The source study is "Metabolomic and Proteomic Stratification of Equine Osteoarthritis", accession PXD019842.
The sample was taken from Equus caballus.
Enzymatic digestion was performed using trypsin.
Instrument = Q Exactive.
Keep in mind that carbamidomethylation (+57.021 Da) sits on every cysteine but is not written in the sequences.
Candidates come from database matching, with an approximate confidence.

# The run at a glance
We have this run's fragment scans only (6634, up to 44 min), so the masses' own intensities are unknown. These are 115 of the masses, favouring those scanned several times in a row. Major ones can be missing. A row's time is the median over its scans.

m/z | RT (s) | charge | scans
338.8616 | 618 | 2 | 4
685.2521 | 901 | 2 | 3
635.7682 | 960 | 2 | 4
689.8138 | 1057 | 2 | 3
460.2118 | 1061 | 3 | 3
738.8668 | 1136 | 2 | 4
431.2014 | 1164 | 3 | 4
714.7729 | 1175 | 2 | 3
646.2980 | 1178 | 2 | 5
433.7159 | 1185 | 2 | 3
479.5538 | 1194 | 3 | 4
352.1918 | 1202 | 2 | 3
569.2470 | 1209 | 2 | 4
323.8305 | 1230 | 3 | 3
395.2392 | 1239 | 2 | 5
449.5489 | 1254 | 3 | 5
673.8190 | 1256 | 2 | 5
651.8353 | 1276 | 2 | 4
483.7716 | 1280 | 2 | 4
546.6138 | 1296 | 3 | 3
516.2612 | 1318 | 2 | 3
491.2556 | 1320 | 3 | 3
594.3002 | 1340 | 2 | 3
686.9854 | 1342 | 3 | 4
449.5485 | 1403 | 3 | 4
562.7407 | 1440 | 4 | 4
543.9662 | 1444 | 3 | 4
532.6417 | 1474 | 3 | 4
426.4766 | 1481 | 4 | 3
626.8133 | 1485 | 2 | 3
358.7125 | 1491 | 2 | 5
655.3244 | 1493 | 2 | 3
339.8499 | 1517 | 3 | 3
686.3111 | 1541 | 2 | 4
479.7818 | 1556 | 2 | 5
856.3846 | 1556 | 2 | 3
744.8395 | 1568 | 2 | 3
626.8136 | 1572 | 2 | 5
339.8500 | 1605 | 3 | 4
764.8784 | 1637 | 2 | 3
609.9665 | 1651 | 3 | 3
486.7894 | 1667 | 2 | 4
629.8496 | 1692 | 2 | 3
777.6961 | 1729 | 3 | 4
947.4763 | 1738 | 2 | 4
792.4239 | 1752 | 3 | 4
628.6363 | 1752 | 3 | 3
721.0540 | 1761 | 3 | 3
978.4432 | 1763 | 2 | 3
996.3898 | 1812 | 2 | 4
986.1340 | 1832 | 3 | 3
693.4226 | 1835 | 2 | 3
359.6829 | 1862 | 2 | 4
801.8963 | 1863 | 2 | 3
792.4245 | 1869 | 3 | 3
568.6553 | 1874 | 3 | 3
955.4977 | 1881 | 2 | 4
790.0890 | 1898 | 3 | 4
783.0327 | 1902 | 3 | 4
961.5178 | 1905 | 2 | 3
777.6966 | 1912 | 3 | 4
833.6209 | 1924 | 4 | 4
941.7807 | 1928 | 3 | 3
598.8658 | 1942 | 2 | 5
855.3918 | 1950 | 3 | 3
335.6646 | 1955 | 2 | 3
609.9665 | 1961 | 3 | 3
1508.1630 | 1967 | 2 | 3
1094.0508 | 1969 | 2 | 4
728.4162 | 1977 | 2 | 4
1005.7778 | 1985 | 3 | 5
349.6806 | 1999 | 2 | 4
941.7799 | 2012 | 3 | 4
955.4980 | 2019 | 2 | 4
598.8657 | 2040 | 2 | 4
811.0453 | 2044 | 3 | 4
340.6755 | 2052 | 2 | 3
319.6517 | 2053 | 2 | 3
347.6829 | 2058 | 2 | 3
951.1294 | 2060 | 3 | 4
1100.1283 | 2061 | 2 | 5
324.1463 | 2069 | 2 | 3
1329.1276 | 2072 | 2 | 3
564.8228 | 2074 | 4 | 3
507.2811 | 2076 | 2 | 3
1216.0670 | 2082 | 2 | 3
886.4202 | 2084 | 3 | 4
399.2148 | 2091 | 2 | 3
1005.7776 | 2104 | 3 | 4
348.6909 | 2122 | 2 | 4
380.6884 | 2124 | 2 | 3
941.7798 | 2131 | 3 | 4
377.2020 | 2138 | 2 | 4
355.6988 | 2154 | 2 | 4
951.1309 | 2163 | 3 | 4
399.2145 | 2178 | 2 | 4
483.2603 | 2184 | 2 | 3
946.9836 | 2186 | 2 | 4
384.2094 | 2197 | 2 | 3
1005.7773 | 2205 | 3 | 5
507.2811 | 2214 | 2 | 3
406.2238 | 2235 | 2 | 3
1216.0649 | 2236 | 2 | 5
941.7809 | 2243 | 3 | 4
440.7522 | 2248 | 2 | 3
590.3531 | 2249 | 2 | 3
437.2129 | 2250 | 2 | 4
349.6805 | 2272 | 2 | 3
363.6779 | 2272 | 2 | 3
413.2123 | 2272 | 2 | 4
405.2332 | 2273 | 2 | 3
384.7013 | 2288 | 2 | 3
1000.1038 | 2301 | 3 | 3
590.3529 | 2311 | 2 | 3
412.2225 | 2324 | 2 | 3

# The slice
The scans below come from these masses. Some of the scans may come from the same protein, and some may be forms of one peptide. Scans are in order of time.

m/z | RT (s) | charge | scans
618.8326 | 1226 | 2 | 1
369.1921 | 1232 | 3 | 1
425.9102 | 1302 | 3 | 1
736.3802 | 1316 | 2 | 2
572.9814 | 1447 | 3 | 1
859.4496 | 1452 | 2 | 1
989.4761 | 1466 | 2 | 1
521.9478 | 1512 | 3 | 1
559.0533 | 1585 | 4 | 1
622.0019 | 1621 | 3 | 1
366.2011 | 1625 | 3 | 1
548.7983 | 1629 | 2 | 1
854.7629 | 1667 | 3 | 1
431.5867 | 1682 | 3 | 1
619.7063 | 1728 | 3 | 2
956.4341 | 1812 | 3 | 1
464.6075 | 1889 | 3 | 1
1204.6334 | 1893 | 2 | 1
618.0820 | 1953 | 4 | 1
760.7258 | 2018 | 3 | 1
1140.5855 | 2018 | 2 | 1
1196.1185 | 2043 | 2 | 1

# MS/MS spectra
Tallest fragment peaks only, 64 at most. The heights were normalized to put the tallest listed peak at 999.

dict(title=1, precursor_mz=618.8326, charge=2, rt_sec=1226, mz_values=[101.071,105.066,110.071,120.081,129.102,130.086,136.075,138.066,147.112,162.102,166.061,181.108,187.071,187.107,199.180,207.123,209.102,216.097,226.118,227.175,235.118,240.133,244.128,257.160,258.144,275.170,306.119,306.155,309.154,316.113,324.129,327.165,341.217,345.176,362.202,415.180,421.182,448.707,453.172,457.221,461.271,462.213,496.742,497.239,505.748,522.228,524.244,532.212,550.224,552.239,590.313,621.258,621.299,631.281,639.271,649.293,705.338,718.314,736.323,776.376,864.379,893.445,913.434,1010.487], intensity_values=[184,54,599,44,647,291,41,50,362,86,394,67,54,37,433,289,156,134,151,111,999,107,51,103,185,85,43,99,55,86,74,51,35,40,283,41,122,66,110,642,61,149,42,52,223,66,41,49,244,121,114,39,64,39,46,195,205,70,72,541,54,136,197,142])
Matched peaks:
- y1 +K, 147.11
- y2 +Q, 275.17
- y3 +S, 362.20
- y4 +V, 461.27
- y5 +E, 590.31
- y6 +D, 705.34
- y7 +A, 776.38
- y8 +H, 913.43
- y8^2, 457.22
- y9 +P, 1010.49
- y9^2, 505.75
- b2 +LL, 227.18
- y1-H2O, 129.10
- y1-NH3, 130.09
- y2-H2O, 257.16
- y2-NH3, 258.14
- y3-NH3, 345.18
- y8-NH3^2, 448.71
- y9-H2O^2, 496.74
- y9-NH3^2, 497.24
- a2, 199.18
- int. HA-CO, 181.11
- int. AD, 187.07
- int. VS, 187.11
- int. PH-CO, 207.12
- int. HA, 209.10
- int. SQ, 216.10
- int. PH, 235.12
- int. PHA, 306.16
- int. ADE, 316.11
- int. HAD, 324.13
- int. ADEV, 415.18
- int. PHAD, 421.18
- int. HADE, 453.17
- int. PHADE, 550.22
- int. PHADEV, 649.29
- imm(Q), 101.07
- imm(H), 110.07
Proposed sequence: LLPHADEVSQK 99%

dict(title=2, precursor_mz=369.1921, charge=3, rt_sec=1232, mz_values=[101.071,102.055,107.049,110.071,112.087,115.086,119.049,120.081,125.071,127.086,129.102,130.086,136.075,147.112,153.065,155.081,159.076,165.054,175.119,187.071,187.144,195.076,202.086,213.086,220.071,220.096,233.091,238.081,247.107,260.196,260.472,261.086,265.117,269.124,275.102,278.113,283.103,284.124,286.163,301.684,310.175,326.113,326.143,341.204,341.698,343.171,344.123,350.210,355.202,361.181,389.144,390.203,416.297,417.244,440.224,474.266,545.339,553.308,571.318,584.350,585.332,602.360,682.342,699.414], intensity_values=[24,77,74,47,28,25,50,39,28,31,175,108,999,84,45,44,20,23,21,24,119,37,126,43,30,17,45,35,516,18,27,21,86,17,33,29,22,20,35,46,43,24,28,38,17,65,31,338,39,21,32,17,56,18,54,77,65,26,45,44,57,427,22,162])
Matched peaks:
- y1 +K, 147.11
- y2 +I, 260.20
- y3 +R, 416.30
- y4 +E, 545.34
- y5 +G, 602.36
- y5^2, 301.68
- y6 +P, 699.41
- y6^2, 350.21
- y1-H2O, 129.10
- y1-NH3, 130.09
- y5-H2O, 584.35
- y5-NH3, 585.33
- y6-H2O^2, 341.20
- y6-NH3^2, 341.70
- b2-H2O, 275.10
- b3-H2O, 389.14
- a1, 102.06
- a2, 265.12
- int. PG-CO, 127.09
- int. PG, 155.08
- int. GE-CO, 159.08
- int. GE, 187.07
- int. NPG, 269.12
- int. YN, 278.11
- int. PGE, 284.12
- int. GER, 343.17
- int. PGER, 440.22
- int. PGERI, 553.31
- imm(R-NH3), 112.09
- imm(Y), 136.08
Proposed sequence: EYNPGERIK 99%

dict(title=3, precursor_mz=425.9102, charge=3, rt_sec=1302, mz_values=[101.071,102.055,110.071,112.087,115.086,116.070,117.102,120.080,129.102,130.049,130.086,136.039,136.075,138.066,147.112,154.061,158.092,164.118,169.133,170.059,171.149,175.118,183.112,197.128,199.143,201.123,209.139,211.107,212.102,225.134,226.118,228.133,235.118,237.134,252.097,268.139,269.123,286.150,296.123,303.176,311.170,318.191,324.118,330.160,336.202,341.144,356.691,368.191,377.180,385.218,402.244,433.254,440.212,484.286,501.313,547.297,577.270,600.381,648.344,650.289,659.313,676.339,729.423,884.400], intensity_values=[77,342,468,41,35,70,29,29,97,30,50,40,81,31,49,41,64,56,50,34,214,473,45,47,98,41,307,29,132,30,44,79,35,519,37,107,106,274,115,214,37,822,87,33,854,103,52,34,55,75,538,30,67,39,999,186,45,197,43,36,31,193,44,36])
Matched peaks:
- y1 +R, 175.12
- y2 +Q, 303.18
- y3 +V, 402.24
- y4 +V, 501.31
- y5 +V, 600.38
- y6 +E, 729.42
- b2 +HV, 237.13
- b3 +V, 336.20
- b4 +P, 433.25
- b5 +N, 547.30
- b6 +E, 676.34
- y1-NH3, 158.09
- y2-NH3, 286.15
- y3-NH3, 385.22
- y4-NH3, 484.29
- b3-H2O, 318.19
- b6-NH3, 659.31
- b6-NH3^2, 330.16
- a2, 209.14
- a6, 648.34
- int. VP-CO, 169.13
- int. VV-CO, 171.15
- int. VP, 197.13
- int. VV, 199.14
- int. PN, 212.10
- int. VQ, 228.13
- int. VPN, 311.17
- int. PNE, 341.14
- int. VPNE, 440.21
- imm(Q), 101.07
- imm(E), 102.06
- imm(H), 110.07
- imm(R-NH3), 112.09
Proposed sequence: HVVPNEVVVQR 99%

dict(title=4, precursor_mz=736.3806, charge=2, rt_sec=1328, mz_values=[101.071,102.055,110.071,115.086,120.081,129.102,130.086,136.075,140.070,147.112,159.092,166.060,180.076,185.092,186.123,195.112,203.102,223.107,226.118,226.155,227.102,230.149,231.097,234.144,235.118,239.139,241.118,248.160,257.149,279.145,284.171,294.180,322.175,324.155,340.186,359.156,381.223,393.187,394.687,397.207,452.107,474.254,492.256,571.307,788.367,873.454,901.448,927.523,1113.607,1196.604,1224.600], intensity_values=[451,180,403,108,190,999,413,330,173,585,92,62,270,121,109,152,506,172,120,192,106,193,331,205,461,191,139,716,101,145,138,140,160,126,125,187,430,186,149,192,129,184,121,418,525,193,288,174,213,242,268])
Matched peaks:
- y1 +K, 147.11
- y2 +T, 248.16
- y4 +PE, 474.25
- y5 +P, 571.31
- y8 +SRL, 927.52
- y9 +W, 1113.61
- b2 +TE, 231.10
- b3 +Q, 359.16
- b6 +WSR, 788.37
- b6^2, 394.69
- b7 +L, 901.45
- b10 +PPE, 1224.60
- y1-H2O, 129.10
- y1-NH3, 130.09
- y2-H2O, 230.15
- a2, 203.10
- a7, 873.45
- a10, 1196.60
- int. PP, 195.11
- int. PE, 227.10
- int. PPE, 324.16
- imm(Q), 101.07
- imm(E), 102.06
- imm(W), 159.09
Proposed sequence: TEQWSRLPPETK 99%

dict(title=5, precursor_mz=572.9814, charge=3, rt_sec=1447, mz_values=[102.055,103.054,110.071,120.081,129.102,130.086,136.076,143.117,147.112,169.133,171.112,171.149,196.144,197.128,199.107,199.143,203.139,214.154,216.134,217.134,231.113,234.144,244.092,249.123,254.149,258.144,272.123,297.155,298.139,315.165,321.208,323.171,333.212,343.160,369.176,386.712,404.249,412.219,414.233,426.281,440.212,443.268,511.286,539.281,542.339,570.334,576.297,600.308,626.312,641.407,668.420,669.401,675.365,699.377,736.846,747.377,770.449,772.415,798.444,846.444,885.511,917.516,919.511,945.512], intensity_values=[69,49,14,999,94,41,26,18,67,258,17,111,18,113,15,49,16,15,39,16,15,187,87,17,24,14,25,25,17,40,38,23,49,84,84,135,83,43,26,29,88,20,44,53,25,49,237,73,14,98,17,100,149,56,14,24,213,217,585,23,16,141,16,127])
Matched peaks:
- y1 +K, 147.11
- y2 +S, 234.14
- y3 +V, 333.21
- y4 +A, 404.25
- y6 +GD, 576.30
- y7 +V, 675.37
- y8 +P, 772.42
- y8^2, 386.71
- b2 +VV, 199.14
- b4 +AR, 426.28
- b6 +GS, 570.33
- b7 +V, 669.40
- b8 +E, 798.44
- b9 +F, 945.51
- y1-H2O, 129.10
- y1-NH3, 130.09
- y2-H2O, 216.13
- a2, 171.15
- a6, 542.34
- a7, 641.41
- a8, 770.45
- a9, 917.52
- int. VA-CO, 143.12
- int. PV-CO, 169.13
- int. VA, 171.11
- int. PV, 197.13
- int. GDA, 244.09
- int. PVG, 254.15
- int. AVS, 258.14
- int. VGD, 272.12
- int. VGDA, 343.16
- int. PVGD, 369.18
- int. PVGDA, 440.21
- int. PVGDAV, 539.28
- imm(E), 102.06
- imm(F), 120.08
Proposed sequence: VVARGSVEFPVGDAVSK 99%

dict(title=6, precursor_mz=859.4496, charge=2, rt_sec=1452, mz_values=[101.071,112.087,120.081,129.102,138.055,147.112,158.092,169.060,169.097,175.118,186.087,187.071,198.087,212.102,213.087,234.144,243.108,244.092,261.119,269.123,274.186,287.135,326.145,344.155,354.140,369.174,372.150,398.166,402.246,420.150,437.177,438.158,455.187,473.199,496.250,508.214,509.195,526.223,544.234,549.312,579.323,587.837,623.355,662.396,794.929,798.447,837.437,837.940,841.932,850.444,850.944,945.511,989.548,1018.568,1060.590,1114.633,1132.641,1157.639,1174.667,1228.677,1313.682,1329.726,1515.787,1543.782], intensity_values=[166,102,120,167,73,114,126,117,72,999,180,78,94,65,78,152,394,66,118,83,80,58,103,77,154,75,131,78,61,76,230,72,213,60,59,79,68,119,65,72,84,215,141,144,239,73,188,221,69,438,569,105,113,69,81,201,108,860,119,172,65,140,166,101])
Matched peaks:
- y1 +R, 175.12
- y2 +V, 274.19
- y3 +Q, 402.25
- y4 +F, 549.31
- y5 +L, 662.40
- y10, 1174.67
- y10^2, 587.84
- y11^2 +A, 623.36
- y15^2, 794.93
- b2 +EG, 187.07
- b3 +G, 244.09
- b4 +Q, 372.15
- b5 +T, 473.20
- b6 +A, 544.23
- b15, 1543.78
- y1-NH3, 158.09
- y8-NH3, 989.55
- y9-NH3, 1060.59
- y10-NH3, 1157.64
- y10-NH3^2, 579.32
- y11-NH3, 1228.68
- y12-NH3, 1329.73
- b2-H2O, 169.06
- b4-H2O, 354.14
- b5-H2O, 455.19
- b6-H2O, 526.22
- a4, 344.16
- a15, 1515.79
- parent-H2O^2, 850.44
- parent-NH3^2, 850.94
- int. AP, 169.10
- int. GQ, 186.09
- int. GGQ, 243.11
- int. GQT-H2O, 269.12
- int. GQT, 287.14
- imm(Q), 101.07
- imm(R-NH3), 112.09
- imm(F), 120.08
Proposed sequence: EGGQTAPASTRLFQVR 99%

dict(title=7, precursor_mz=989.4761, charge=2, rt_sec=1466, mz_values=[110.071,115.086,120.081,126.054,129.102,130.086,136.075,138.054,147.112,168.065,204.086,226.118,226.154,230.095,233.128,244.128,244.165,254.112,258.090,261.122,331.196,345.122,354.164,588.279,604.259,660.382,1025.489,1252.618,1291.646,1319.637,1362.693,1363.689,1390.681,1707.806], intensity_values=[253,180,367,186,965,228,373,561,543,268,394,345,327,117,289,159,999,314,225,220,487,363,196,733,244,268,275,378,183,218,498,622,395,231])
Matched peaks:
- y1 +K, 147.11
- y2 +P, 244.17
- y3 +S, 331.20
- y5 +PC, 588.28
- b3 +GSV, 244.13
- b6 +FLR, 660.38
- b12, 1319.64
- b13 +A, 1390.68
- y1-H2O, 129.10
- y1-NH3, 130.09
- y2-H2O, 226.15
- b3-H2O, 226.12
- a12, 1291.65
- a13, 1362.69
- int. PC-CO, 230.10
- int. PY-CO, 233.13
- int. PC, 258.09
- int. PY, 261.12
- int. PCS, 345.12
- imm(F), 120.08
- imm(Y), 136.08
- a13 M+1, 1363.69
Proposed sequence: GSVFLRNPYGNNAPCSPK 90%

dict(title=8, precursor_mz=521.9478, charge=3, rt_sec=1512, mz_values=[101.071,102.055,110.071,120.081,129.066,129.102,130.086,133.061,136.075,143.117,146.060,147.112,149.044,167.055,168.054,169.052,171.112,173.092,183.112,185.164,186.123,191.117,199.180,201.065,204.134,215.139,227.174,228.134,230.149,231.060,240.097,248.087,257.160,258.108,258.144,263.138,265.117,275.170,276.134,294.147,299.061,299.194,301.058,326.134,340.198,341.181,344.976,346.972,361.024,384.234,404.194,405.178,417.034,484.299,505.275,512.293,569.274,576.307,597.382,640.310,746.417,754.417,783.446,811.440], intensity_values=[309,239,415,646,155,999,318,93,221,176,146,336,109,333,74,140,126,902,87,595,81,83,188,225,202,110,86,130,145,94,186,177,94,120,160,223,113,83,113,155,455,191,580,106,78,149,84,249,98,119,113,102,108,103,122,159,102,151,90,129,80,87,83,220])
Matched peaks:
- y1 +K, 147.11
- y2 +M[Oxidation], 294.15
- y4 +FQ, 569.27
- y5 +A, 640.31
- b2 +LN, 228.13
- b3 +R, 384.23
- b4 +Q, 512.29
- b6 +LE, 754.42
- b7 +G, 811.44
- y1-H2O, 129.10
- y1-NH3, 130.09
- y2-CH4SO, 230.15
- y3-H2O, 404.19
- y3-NH3, 405.18
- y4-CH4SO, 505.28
- y7-CH4SO, 746.42
- a4, 484.30
- a7, 783.45
- imm(Q), 101.07
- imm(E), 102.06
- imm(F), 120.08
Proposed sequence: LNRQLEGLAFQM[Oxidation]K 99%

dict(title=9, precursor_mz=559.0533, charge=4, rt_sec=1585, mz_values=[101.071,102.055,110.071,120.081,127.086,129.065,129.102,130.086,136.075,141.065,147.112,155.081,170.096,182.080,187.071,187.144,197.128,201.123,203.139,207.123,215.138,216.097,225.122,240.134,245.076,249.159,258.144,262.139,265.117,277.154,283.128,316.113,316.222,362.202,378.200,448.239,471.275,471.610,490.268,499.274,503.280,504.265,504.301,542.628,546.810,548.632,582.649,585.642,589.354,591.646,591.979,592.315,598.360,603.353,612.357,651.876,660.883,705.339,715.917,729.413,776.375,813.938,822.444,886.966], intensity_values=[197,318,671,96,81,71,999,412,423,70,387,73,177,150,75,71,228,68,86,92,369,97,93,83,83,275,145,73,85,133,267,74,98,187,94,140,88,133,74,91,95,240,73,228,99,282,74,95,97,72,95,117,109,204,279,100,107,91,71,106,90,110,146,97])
Relative to scan 1, the neutral mass is about 996.53 Da heavier. The peaks in common include scan 1's y1, y3, y6 and y7.
Matched peaks:
- y1 +K, 147.11
- y3 +SQ, 362.20
- y6 +DEV, 705.34
- y7 +A, 776.38
- b8^2, 499.27
- b10^2 +LL, 612.36
- b11^2 +P, 660.88
- b12^2 +H, 729.41
- b14^2 +AD, 822.44
- b14^3, 548.63
- b15^2 +E, 886.97
- b15^3, 591.65
- y1-H2O, 129.10
- y1-NH3, 130.09
- y2-NH3, 258.14
- b2-H2O, 225.12
- b8-H2O^2, 490.27
- b9-H2O^2, 546.81
- b10-H2O^2, 603.35
- b11-H2O^2, 651.88
- b14-NH3^2, 813.94
- a1, 102.06
- a2, 215.14
- int. AD, 187.07
- int. SQ, 216.10
- int. DE, 245.08
- int. ADE, 316.11
- imm(Q), 101.07
- imm(H), 110.07
- b15^3 M+1, 591.98
- b15^3 M+2, 592.32
Proposed sequence: ELEELRARLLPHADEVSQK 99%

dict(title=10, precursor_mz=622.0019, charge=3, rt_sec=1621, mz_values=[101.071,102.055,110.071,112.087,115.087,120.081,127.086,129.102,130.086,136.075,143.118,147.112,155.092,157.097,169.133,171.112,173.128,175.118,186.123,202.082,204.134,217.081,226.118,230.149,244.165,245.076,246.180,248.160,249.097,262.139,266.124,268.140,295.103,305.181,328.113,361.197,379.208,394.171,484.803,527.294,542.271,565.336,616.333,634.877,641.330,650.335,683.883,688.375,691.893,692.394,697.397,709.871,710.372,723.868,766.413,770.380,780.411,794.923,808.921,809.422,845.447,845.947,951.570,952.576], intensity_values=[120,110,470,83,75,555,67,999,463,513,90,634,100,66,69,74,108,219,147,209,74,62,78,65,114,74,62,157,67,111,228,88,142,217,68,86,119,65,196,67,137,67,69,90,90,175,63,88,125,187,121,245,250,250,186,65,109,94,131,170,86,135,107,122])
Matched peaks:
- y1 +K, 147.11
- y2 +T, 248.16
- y3 +G, 305.18
- y5 +FL, 565.34
- b2 +[Gln->pyro-Glu]-QR, 268.14
- b12^2, 650.34
- b13^2 +F, 723.87
- b14^2 +L, 780.41
- b15^2 +G, 808.92
- y1-H2O, 129.10
- y1-NH3, 130.09
- y2-H2O, 230.15
- b12-H2O^2, 641.33
- imm(Q), 101.07
- imm(E), 102.06
- imm(R-NH3), 112.09
- imm(F), 120.08
- b15^2 M+1, 809.42
Proposed sequence: [Gln->pyro-Glu]-QRVETSISRATSFLGTK 90%

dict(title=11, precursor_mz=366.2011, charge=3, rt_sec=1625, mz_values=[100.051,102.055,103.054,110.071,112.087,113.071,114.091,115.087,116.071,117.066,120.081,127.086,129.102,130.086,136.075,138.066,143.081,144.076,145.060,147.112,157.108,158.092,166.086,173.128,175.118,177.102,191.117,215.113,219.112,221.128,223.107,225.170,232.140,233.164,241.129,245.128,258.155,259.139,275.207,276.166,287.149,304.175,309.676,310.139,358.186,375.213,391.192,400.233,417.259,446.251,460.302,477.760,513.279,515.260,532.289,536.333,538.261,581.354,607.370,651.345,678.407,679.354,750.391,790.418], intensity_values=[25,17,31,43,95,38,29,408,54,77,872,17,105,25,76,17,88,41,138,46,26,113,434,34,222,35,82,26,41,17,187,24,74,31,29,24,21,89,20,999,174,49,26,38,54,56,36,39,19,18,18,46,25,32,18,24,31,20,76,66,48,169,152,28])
Matched peaks:
- y1 +R, 175.12
- y2 +T, 276.17
- y3 +D, 391.19
- y4 +F, 538.26
- y5 +L, 651.35
- y7^2 +FR, 477.76
- y8^2 +A, 513.28
- b2 +AA, 143.08
- b4 +FR, 446.25
- y1-H2O, 157.11
- y1-NH3, 158.09
- y2-H2O, 258.16
- y2-NH3, 259.14
- y6-NH3, 790.42
- b4-NH3^2, 215.11
- a2, 115.09
- int. AF-CO, 191.12
- int. AF, 219.11
- int. FR, 304.18
- int. AFR, 375.21
- int. FRL, 417.26
- int. RLFD, 532.29
- imm(R-NH3), 112.09
- imm(F), 120.08
Proposed sequence: AAFRLFDTR 99%

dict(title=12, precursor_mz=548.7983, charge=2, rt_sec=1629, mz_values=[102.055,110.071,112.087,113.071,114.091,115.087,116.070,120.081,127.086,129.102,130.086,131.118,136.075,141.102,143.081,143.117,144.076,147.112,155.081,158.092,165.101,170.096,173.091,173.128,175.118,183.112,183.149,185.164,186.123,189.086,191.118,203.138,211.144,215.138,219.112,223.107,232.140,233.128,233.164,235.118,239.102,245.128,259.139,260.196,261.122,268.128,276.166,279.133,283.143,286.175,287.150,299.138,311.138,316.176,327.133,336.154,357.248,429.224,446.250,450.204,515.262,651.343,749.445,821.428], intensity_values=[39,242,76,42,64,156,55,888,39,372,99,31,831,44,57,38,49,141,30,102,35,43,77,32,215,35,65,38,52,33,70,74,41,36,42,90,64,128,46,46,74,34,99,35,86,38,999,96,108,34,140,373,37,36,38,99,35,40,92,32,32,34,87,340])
The same neutral mass as scan 11, at another charge and at about the same time. Recurring here: scan 11's b2, b4, y1, y2 and y5.
Matched peaks:
- y1 +R, 175.12
- y2 +T, 276.17
- y5 +LFD, 651.34
- b2 +AA, 143.08
- b4 +FR, 446.25
- b7 +LFD, 821.43
- y1-NH3, 158.09
- y2-NH3, 259.14
- y4-NH3^2, 261.12
- b4-NH3, 429.22
- a2, 115.09
- int. AF-CO, 191.12
- int. AF, 219.11
- imm(R-NH3), 112.09
- imm(F), 120.08
Proposed sequence: AAFRLFDTR 90%

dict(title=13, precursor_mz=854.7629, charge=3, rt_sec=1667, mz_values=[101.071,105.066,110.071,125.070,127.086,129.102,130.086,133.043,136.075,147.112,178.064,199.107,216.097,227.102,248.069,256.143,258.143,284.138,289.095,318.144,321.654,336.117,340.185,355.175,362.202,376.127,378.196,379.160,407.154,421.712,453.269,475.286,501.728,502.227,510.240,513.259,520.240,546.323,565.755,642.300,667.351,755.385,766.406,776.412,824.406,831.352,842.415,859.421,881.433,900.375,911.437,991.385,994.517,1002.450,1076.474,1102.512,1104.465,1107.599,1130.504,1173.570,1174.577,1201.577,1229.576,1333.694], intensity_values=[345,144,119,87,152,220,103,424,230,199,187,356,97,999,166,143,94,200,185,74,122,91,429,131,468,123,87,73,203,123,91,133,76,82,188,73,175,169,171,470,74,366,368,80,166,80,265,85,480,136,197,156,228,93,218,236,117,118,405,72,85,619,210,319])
Matched peaks:
- y1 +K, 147.11
- y3 +SQ, 362.20
- y4 +I, 475.29
- y5 +A, 546.32
- y7 +GY, 766.41
- b4, 513.26
- b5 +E, 642.30
- b5^2, 321.65
- b6 +I, 755.39
- b6^2, 378.20
- b7 +S, 842.42
- b7^2, 421.71
- b8 +C, 1002.45
- b8^2, 501.73
- b9 +Q, 1130.50
- b9^2, 565.76
- b10 +V, 1229.58
- y1-H2O, 129.10
- y1-NH3, 130.09
- y2-NH3, 258.14
- b7-H2O, 824.41
- a9, 1102.51
- a10, 1201.58
- int. PEI, 340.19
- int. SCQ, 376.13
- int. PEIL, 453.27
- int. CVEI, 502.23
- imm(Q), 101.07
- imm(C(cam)), 133.04
- imm(Y), 136.08
Proposed sequence: PRCVEISCQVPEILNGYAISQK isolated at M+1 90%

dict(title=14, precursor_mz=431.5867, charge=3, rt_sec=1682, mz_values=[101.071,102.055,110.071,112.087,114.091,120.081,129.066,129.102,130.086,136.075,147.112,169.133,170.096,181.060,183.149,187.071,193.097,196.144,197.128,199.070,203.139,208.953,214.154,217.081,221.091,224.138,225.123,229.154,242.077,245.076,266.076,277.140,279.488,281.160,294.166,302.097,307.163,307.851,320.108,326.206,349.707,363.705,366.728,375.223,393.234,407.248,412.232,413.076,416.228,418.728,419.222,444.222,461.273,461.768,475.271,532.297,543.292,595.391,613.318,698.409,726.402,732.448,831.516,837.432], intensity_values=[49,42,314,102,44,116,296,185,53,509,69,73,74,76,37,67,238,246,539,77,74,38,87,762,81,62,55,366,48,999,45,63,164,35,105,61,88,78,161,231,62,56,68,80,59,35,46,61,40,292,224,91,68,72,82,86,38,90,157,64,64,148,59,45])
Matched peaks:
- y2 +PL, 229.15
- y3 +P, 326.21
- y5 +RL, 595.39
- y6 +H, 732.45
- y6^2, 366.73
- y7 +V, 831.52
- y1-H2O, 114.09
- b2-H2O, 224.14
- b2-NH3, 225.12
- b3-H2O, 281.16
- b4-H2O, 444.22
- b5-H2O, 543.29
- b7-NH3, 837.43
- b7-H2O^2, 418.73
- b7-NH3^2, 419.22
- b8-H2O^2, 475.27
- a1, 101.07
- a2, 214.15
- int. VHR, 393.23
- int. HRL, 407.25
- imm(H), 110.07
- imm(R-NH3), 112.09
- imm(Y), 136.08
Proposed sequence: QIGYVHRLPPL 99%

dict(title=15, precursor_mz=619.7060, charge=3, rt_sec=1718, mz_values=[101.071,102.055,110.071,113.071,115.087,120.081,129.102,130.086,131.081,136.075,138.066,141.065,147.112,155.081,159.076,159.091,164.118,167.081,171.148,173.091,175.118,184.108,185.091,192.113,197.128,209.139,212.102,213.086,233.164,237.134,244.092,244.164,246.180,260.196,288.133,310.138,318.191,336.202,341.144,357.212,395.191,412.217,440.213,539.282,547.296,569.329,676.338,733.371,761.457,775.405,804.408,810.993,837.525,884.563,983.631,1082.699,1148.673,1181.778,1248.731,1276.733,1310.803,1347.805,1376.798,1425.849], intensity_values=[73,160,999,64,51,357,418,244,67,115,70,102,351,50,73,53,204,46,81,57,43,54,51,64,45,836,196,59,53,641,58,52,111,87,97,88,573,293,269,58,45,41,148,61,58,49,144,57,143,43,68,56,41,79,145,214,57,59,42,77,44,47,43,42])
Compared with scan 3, this peptide measures about 581.39 Da heavier. Recurring here: scan 3's b2, b3, b5 and b6. Shifted by that mass: that scan's y2 to 884.56 (y7 here), y3 to 983.63 (y8 here), y4 to 1082.70 (y9 here), y6 to 1310.80 (y11 here).
Matched peaks:
- y1 +K, 147.11
- y2 +V, 246.18
- y4^2 +LQ, 244.16
- y7 +QRL, 884.56
- y8 +V, 983.63
- y9 +V, 1082.70
- y11 +EV, 1310.80
- y13^2 +PN, 761.46
- y14^2 +V, 810.99
- b2 +HV, 237.13
- b3 +V, 336.20
- b5 +PN, 547.30
- b6 +E, 676.34
- b7 +V, 775.41
- y1-H2O, 129.10
- y1-NH3, 130.09
- y3-NH3, 357.21
- b3-H2O, 318.19
- a2, 209.14
- int. PN-CO, 184.11
- int. VP, 197.13
- int. PN, 212.10
- int. NE, 244.09
- int. PNE, 341.14
- int. VPNE, 440.21
- int. PNEVV, 539.28
- imm(Q), 101.07
- imm(E), 102.06
- imm(H), 110.07
Proposed sequence: HVVPNEVVVQRLLQVK 99%

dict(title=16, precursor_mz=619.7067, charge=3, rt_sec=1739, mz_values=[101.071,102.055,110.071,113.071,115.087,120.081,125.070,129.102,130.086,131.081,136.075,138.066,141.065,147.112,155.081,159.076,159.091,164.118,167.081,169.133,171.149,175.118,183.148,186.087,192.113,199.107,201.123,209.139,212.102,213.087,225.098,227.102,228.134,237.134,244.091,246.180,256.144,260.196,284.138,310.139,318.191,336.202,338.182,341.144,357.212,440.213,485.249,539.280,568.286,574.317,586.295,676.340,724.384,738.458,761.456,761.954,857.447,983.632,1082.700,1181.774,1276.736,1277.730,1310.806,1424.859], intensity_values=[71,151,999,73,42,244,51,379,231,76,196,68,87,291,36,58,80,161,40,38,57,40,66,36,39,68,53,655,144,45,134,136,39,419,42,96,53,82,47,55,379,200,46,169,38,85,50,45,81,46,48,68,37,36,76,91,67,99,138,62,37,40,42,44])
The same precursor as scan 15 and at about the same time. Shared peaks include that scan's b3, b6, y1, y2, y8, y9, y11 and y13^2.
Matched peaks:
- y1 +K, 147.11
- y2 +V, 246.18
- y8, 983.63
- y9 +V, 1082.70
- y10 +V, 1181.77
- y11 +E, 1310.81
- y12 +N, 1424.86
- y13^2 +P, 761.46
- b2 +HV, 237.13
- b3 +V, 336.20
- b6 +PNE, 676.34
- y1-H2O, 129.10
- y1-NH3, 130.09
- y3-NH3, 357.21
- b3-H2O, 318.19
- b8-NH3, 857.45
- a2, 209.14
- int. PN, 212.10
- int. VQ, 228.13
- int. NE, 244.09
- int. PNE, 341.14
- int. VPNE, 440.21
- int. PNEVV, 539.28
- imm(Q), 101.07
- imm(E), 102.06
- imm(H), 110.07
- y13^2 M+1, 761.95
Proposed sequence: HVVPNEVVVQRLLQVK 99%
Apparently also in the isolation window: HSIFTPEANPWANLEK, charge 3, m/z 618.64; its peaks: b2 225.10, b3 338.18, b4 485.25, y5 574.32, b5 586.30

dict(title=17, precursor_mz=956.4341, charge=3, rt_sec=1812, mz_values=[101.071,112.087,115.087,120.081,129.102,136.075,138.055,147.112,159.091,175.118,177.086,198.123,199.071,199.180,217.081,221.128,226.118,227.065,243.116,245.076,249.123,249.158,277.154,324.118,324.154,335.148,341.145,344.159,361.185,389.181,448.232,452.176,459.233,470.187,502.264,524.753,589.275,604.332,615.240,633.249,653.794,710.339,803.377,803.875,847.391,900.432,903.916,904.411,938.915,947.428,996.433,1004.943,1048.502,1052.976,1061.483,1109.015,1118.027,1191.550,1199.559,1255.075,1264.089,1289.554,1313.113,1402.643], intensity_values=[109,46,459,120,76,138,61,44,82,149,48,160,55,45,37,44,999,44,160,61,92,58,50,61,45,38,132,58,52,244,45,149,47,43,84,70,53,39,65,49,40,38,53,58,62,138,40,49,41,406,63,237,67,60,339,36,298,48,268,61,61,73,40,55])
Matched peaks:
- y1 +R, 175.12
- y2 +C, 335.15
- y3 +L, 448.23
- y4 +R, 604.33
- y7^2 +PSE, 459.23
- y8 +M, 1048.50
- y8^2, 524.75
- y9^2 +E, 589.28
- y10^2 +E, 653.79
- y11^2 +I, 710.34
- y12^2 +W, 803.38
- y14^2 +NS, 903.92
- y15^2 +S, 947.43
- y16^2 +D, 1004.94
- y18^2 +LL, 1118.03
- y19^2 +Y, 1199.56
- b2 +ED, 245.08
- b4 +PQ, 470.19
- b5 +Y, 633.25
- b9, 1061.48
- y7-NH3, 900.43
- y10-NH3, 1289.55
- y11-NH3, 1402.64
- y15-NH3^2, 938.92
- y16-NH3^2, 996.43
- y17-NH3^2, 1052.98
- y18-H2O^2, 1109.02
- y20-NH3^2, 1255.08
- b2-H2O, 227.07
- b3-H2O, 324.12
- b4-H2O, 452.18
- b5-H2O, 615.24
- a2, 217.08
- int. PQ-CO, 198.12
- int. PQ, 226.12
- int. YL-CO, 249.16
- int. YL, 277.15
- int. DPQ, 341.15
- int. PQY, 389.18
- int. PQYL, 502.26
- imm(Q), 101.07
- imm(R-NH3), 112.09
- imm(Y), 136.08
- imm(W), 159.09
- y12^2 M+1, 803.88
- y14^2 M+1, 904.41
Proposed sequence: EDPQYLLDSNSWIEEMPSERLCR 99%

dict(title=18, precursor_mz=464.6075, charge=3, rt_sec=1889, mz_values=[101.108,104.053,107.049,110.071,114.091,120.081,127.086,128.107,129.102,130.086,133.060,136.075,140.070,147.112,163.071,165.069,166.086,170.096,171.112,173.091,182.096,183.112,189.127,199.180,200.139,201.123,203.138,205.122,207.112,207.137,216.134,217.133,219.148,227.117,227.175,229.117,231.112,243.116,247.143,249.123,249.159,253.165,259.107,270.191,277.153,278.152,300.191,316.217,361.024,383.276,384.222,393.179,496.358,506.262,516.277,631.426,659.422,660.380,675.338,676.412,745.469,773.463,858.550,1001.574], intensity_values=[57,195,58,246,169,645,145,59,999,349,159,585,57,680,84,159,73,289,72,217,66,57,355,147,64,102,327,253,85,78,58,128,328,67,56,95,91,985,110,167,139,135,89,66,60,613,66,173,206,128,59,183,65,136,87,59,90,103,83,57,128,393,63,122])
Matched peaks:
- y1 +K, 147.11
- y2 +M, 278.15
- y3 +D, 393.18
- y4 +L, 506.26
- b2 +IL, 227.18
- b3 +R, 383.28
- b4 +I, 496.36
- b5 +Y, 659.42
- b6 +N, 773.46
- y1-H2O, 129.10
- y1-NH3, 130.09
- a2, 199.18
- a5, 631.43
- a6, 745.47
- imm(K), 101.11
- imm(M), 104.05
- imm(Y), 136.08
Proposed sequence: ILRIYNILDMK 99%

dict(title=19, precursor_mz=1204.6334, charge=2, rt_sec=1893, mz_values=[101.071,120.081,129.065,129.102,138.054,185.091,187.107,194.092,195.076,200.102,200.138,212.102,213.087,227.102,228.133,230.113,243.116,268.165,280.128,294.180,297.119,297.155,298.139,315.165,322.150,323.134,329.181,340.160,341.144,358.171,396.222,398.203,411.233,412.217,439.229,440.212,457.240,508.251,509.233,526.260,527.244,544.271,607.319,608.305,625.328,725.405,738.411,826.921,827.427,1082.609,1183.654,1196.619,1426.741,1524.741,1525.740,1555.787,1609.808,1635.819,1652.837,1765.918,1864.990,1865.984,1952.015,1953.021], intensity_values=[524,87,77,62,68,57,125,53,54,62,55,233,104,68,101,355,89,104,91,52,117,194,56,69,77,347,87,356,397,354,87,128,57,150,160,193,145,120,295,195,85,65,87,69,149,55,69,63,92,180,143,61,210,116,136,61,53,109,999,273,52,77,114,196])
Matched peaks:
- y2 +FK, 294.18
- y5 +RQF, 725.41
- y8 +PLF, 1082.61
- y9 +T, 1183.65
- y12 +GGE, 1426.74
- y13 +E, 1555.79
- y14 +P, 1652.84
- y14^2, 826.92
- y15 +L, 1765.92
- y16 +V, 1864.99
- y17 +S, 1952.02
- b2 +QT, 230.11
- b3 +Q, 358.17
- b4 +V, 457.24
- b5 +S, 544.27
- y1-H2O, 129.10
- y14-NH3, 1635.82
- b2-H2O, 212.10
- b2-NH3, 213.09
- b3-H2O, 340.16
- b3-NH3, 341.14
- b4-H2O, 439.23
- b4-NH3, 440.21
- b5-H2O, 526.26
- b5-NH3, 527.24
- b6-H2O, 625.33
- b7-H2O, 738.41
- a1, 101.07
- int. VS, 187.11
- int. QV-CO, 200.14
- int. PE, 227.10
- int. QV, 228.13
- int. QVS-H2O, 297.16
- int. QVS, 315.17
- int. TQV, 329.18
- imm(F), 120.08
- y14^2 M+1, 827.43
- y16 M+1, 1865.98
- y17 M+1, 1953.02
Proposed sequence: QTQVSVLPEGGETPLFRQFFK 99%

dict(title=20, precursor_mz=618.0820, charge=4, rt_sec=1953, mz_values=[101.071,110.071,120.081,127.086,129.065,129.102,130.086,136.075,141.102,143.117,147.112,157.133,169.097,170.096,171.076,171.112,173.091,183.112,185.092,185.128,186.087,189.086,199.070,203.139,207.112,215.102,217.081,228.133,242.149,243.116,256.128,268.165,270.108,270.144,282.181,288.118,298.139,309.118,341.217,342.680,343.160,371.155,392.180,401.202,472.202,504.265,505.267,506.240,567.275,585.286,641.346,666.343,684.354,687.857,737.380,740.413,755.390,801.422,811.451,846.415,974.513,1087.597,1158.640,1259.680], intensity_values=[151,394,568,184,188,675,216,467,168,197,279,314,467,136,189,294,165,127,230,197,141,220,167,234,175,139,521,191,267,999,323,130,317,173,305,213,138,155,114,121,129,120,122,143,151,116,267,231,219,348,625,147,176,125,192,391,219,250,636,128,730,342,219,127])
Matched peaks:
- y1 +K, 147.11
- y6, 641.35
- y7 +V, 740.41
- y8 +A, 811.45
- y9 +Y, 974.51
- y10 +L, 1087.60
- y11 +A, 1158.64
- y12 +T, 1259.68
- y13^2 +D, 687.86
- y16^2 +GAV, 801.42
- b2 +TD, 217.08
- b5 +SPA, 472.20
- b6 +L, 585.29
- b7 +V, 684.35
- b8 +A, 755.39
- y1-H2O, 129.10
- y1-NH3, 130.09
- b2-H2O, 199.07
- b6-H2O, 567.28
- b7-H2O, 666.34
- a2, 189.09
- int. GA-CO, 101.07
- int. GA, 129.07
- int. PA-CO, 141.10
- int. VA-CO, 143.12
- int. AL-CO, 157.13
- int. PA, 169.10
- int. VA, 171.11
- int. TA, 173.09
- int. SP, 185.09
- int. AL, 185.13
- int. VD, 215.10
- int. GAV, 228.13
- int. ALG, 242.15
- int. SPA, 256.13
- int. DTA-H2O, 270.11
- int. PAL, 282.18
- int. DTA, 288.12
- int. VALG, 341.22
- int. GAVD, 343.16
- int. DSPA, 371.16
- int. DTAL, 401.20
- imm(H), 110.07
- imm(Y), 136.08
Proposed sequence: TDSPALVALGAVDTALYAVGGRSHK 99%

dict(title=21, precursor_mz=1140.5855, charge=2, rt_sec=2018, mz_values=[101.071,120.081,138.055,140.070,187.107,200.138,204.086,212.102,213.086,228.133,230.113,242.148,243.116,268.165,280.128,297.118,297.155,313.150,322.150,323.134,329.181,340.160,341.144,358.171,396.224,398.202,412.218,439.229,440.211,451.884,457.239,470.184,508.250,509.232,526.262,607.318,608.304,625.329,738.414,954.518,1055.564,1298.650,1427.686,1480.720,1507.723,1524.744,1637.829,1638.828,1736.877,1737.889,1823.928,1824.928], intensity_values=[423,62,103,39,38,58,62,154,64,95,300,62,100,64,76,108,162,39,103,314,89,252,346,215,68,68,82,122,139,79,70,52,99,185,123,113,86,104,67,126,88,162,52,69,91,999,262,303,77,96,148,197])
Relative to scan 19, the neutral mass is about 128.10 Da lighter. Recurring here: that scan's b2, b3 and b4. Moved by the same mass: that scan's y8 to 954.52 (y7 here), y9 to 1055.56 (y8 here), y12 to 1298.65 (y11 here), y13 to 1427.69 (y12 here), y14 to 1524.74 (y13 here).
Matched peaks:
- y7, 954.52
- y8 +T, 1055.56
- y11 +GGE, 1298.65
- y12 +E, 1427.69
- y13 +P, 1524.74
- y14 +L, 1637.83
- y16 +SV, 1823.93
- b2 +QT, 230.11
- b3 +Q, 358.17
- b4 +V, 457.24
- y13-NH3, 1507.72
- b2-H2O, 212.10
- b2-NH3, 213.09
- b3-H2O, 340.16
- b3-NH3, 341.14
- b4-H2O, 439.23
- b4-NH3, 440.21
- b5-H2O, 526.26
- b6-H2O, 625.33
- b7-H2O, 738.41
- a1, 101.07
- int. VS, 187.11
- int. QV-CO, 200.14
- int. QV, 228.13
- int. TQV, 329.18
- int. PEGGE, 470.18
- imm(F), 120.08
- y14 M+1, 1638.83
- y16 M+1, 1824.93
Proposed sequence: QTQVSVLPEGGETPLFRQFF 99%

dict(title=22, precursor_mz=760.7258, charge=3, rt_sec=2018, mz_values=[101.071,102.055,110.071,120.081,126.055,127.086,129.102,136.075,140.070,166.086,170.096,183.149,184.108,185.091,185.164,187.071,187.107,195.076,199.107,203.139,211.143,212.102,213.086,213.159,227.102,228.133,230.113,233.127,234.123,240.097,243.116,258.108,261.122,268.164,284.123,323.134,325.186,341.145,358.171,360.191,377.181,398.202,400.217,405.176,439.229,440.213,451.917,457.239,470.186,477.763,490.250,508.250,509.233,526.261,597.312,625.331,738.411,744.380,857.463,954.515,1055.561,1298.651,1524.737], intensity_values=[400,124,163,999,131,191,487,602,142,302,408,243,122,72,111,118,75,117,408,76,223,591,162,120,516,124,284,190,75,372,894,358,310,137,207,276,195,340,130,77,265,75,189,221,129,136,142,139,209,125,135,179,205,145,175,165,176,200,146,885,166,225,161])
Same neutral mass as scan 21, at another charge and at about the same time. Shared peaks include that scan's b2, b3, b4, y7, y8, y11 and y13.
Matched peaks:
- y1 +F, 166.09
- y4 +RQF, 597.31
- y5 +F, 744.38
- y6 +L, 857.46
- y7 +P, 954.52
- y7^2, 477.76
- y8 +T, 1055.56
- y11 +GGE, 1298.65
- y13 +PE, 1524.74
- b2 +QT, 230.11
- b3 +Q, 358.17
- b4 +V, 457.24
- b2-H2O, 212.10
- b2-NH3, 213.09
- b3-NH3, 341.15
- b4-H2O, 439.23
- b4-NH3, 440.21
- b5-H2O, 526.26
- b6-H2O, 625.33
- b7-H2O, 738.41
- a1, 101.07
- int. PEG, 284.12
- int. PEGGE, 470.19
- imm(E), 102.06
- imm(F), 120.08
Proposed sequence: QTQVSVLPEGGETPLFRQFF 99%

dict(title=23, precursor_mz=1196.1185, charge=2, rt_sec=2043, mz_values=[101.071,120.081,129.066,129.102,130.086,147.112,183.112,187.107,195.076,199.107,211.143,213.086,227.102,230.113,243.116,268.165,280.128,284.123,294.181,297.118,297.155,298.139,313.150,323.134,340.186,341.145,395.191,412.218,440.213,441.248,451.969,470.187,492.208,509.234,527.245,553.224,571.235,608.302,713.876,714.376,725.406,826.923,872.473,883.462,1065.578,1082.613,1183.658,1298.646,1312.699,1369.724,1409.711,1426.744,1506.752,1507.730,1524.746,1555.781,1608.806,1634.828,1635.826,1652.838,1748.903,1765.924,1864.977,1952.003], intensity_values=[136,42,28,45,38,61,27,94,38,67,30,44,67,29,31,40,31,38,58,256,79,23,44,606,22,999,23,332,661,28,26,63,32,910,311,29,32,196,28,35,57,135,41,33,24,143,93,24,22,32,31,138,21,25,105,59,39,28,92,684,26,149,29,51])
Compared with scan 19, this peptide measures about 17.03 Da lighter. The peaks in common include that scan's y8, y9, y12, y13, y14, y14^2, y15 and y16. Moved by the same mass: scan 19's b2 to 213.09, b3 to 341.15, b4 to 440.21, b5 to 527.25.
Matched peaks:
- y1 +K, 147.11
- y2 +F, 294.18
- y3 +F, 441.25
- y5 +RQ, 725.41
- y6 +F, 872.47
- y8 +PL, 1082.61
- y9 +T, 1183.66
- y10 +E, 1312.70
- y11 +G, 1369.72
- y12 +G, 1426.74
- y12^2, 713.88
- y13 +E, 1555.78
- y14 +P, 1652.84
- y14^2, 826.92
- y15 +L, 1765.92
- y15^2, 883.46
- y16 +V, 1864.98
- b2 +[Gln->pyro-Glu]-QT, 213.09
- b3 +Q, 341.15
- b4 +V, 440.21
- b5 +S, 527.25
- y1-H2O, 129.10
- y1-NH3, 130.09
- y8-NH3, 1065.58
- y12-NH3, 1409.71
- y14-H2O, 1634.83
- y14-NH3, 1635.83
- y15-NH3, 1748.90
- b2-H2O, 195.08
- b3-H2O, 323.13
- b5-H2O, 509.23
- b6-H2O, 608.30
- a3, 313.15
- a4, 412.22
- int. VS, 187.11
- int. TP, 199.11
- int. LP, 211.14
- int. PE, 227.10
- int. TQ, 230.11
- int. PEG, 284.12
- int. LPE, 340.19
- int. PEGGE, 470.19
- int. PEGGET, 571.24
- imm(Q), 101.07
- imm(F), 120.08
- y12^2 M+1, 714.38
Proposed sequence: [Gln->pyro-Glu]-QTQVSVLPEGGETPLFRQFFK 99%

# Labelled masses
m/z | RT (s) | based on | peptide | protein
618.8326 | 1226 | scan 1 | LLPHADEVSQK | APOA4
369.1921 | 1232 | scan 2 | EYNPGERIK | C4a anaphylatoxin (A0A9L0R7H5)
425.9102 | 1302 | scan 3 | HVVPNEVVVQR | GSN
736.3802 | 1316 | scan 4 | TEQWSRLPPETK | C4a anaphylatoxin (A0A9L0R7H5)
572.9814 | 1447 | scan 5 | VVARGSVEFPVGDAVSK | C4a anaphylatoxin (A0A9L0R7H5)
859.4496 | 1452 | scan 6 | EGGQTAPASTRLFQVR | GSN
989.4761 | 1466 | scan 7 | GSVFLRNPYGNNAPCSPK | C4a anaphylatoxin (A0A9L0R7H5)
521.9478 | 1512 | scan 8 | LNRQLEGLAFQM[Oxidation]K | APOA4
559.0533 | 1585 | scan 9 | ELEELRARLLPHADEVSQK | APOA4
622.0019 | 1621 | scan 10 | [Gln->pyro-Glu]-QRVETSISRATSFLGTK | C4a anaphylatoxin (A0A9L0R7H5)
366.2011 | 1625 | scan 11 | AAFRLFDTR | C4a anaphylatoxin (A0A9L0R7H5)
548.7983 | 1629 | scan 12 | AAFRLFDTR | C4a anaphylatoxin (A0A9L0R7H5)
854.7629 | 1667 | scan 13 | PRCVEISCQVPEILNGYAISQK isolated at M+1 | -
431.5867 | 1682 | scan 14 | QIGYVHRLPPL | hrg
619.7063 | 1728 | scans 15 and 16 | HVVPNEVVVQRLLQVK | GSN
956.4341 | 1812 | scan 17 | EDPQYLLDSNSWIEEMPSERLCR | C4a anaphylatoxin (A0A9L0R7H5)
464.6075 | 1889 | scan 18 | ILRIYNILDMK | C4a anaphylatoxin (A0A9L0R7H5)
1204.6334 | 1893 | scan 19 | QTQVSVLPEGGETPLFRQFFK | GSN
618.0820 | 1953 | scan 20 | TDSPALVALGAVDTALYAVGGRSHK | C4a anaphylatoxin (A0A9L0R7H5)
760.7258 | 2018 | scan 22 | QTQVSVLPEGGETPLFRQFF | GSN
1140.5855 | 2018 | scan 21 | QTQVSVLPEGGETPLFRQFF | GSN
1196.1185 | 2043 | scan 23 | [Gln->pyro-Glu]-QTQVSVLPEGGETPLFRQFFK | GSN

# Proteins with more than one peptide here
- Scans 1, 8 and 9: 3 peptides of Apolipoprotein A-IV (APOA4, A0A5F5PEE6). These scans cover residues 105-123 and 234-246 of its 381 residues.
- Scans 2, 4, 5, 7, 10, 11, 12, 17, 18 and 20: 9 peptides of C4a anaphylatoxin (LOC100059239, A0A9L0R7H5). These scans cover residues 54-71, 580-588, 593-617, 913-929, 1031-1042, 1166-1182, 1380-1390, 1638-1646 and 1697-1719 of its 1744 residues.
- Scans 3, 6, 15, 16, 19, 21, 22 and 23: 5 peptides of Gelsolin (GSN, Q28372). These scans cover residues 127-142, 323-343 and 503-518 of its 731 residues.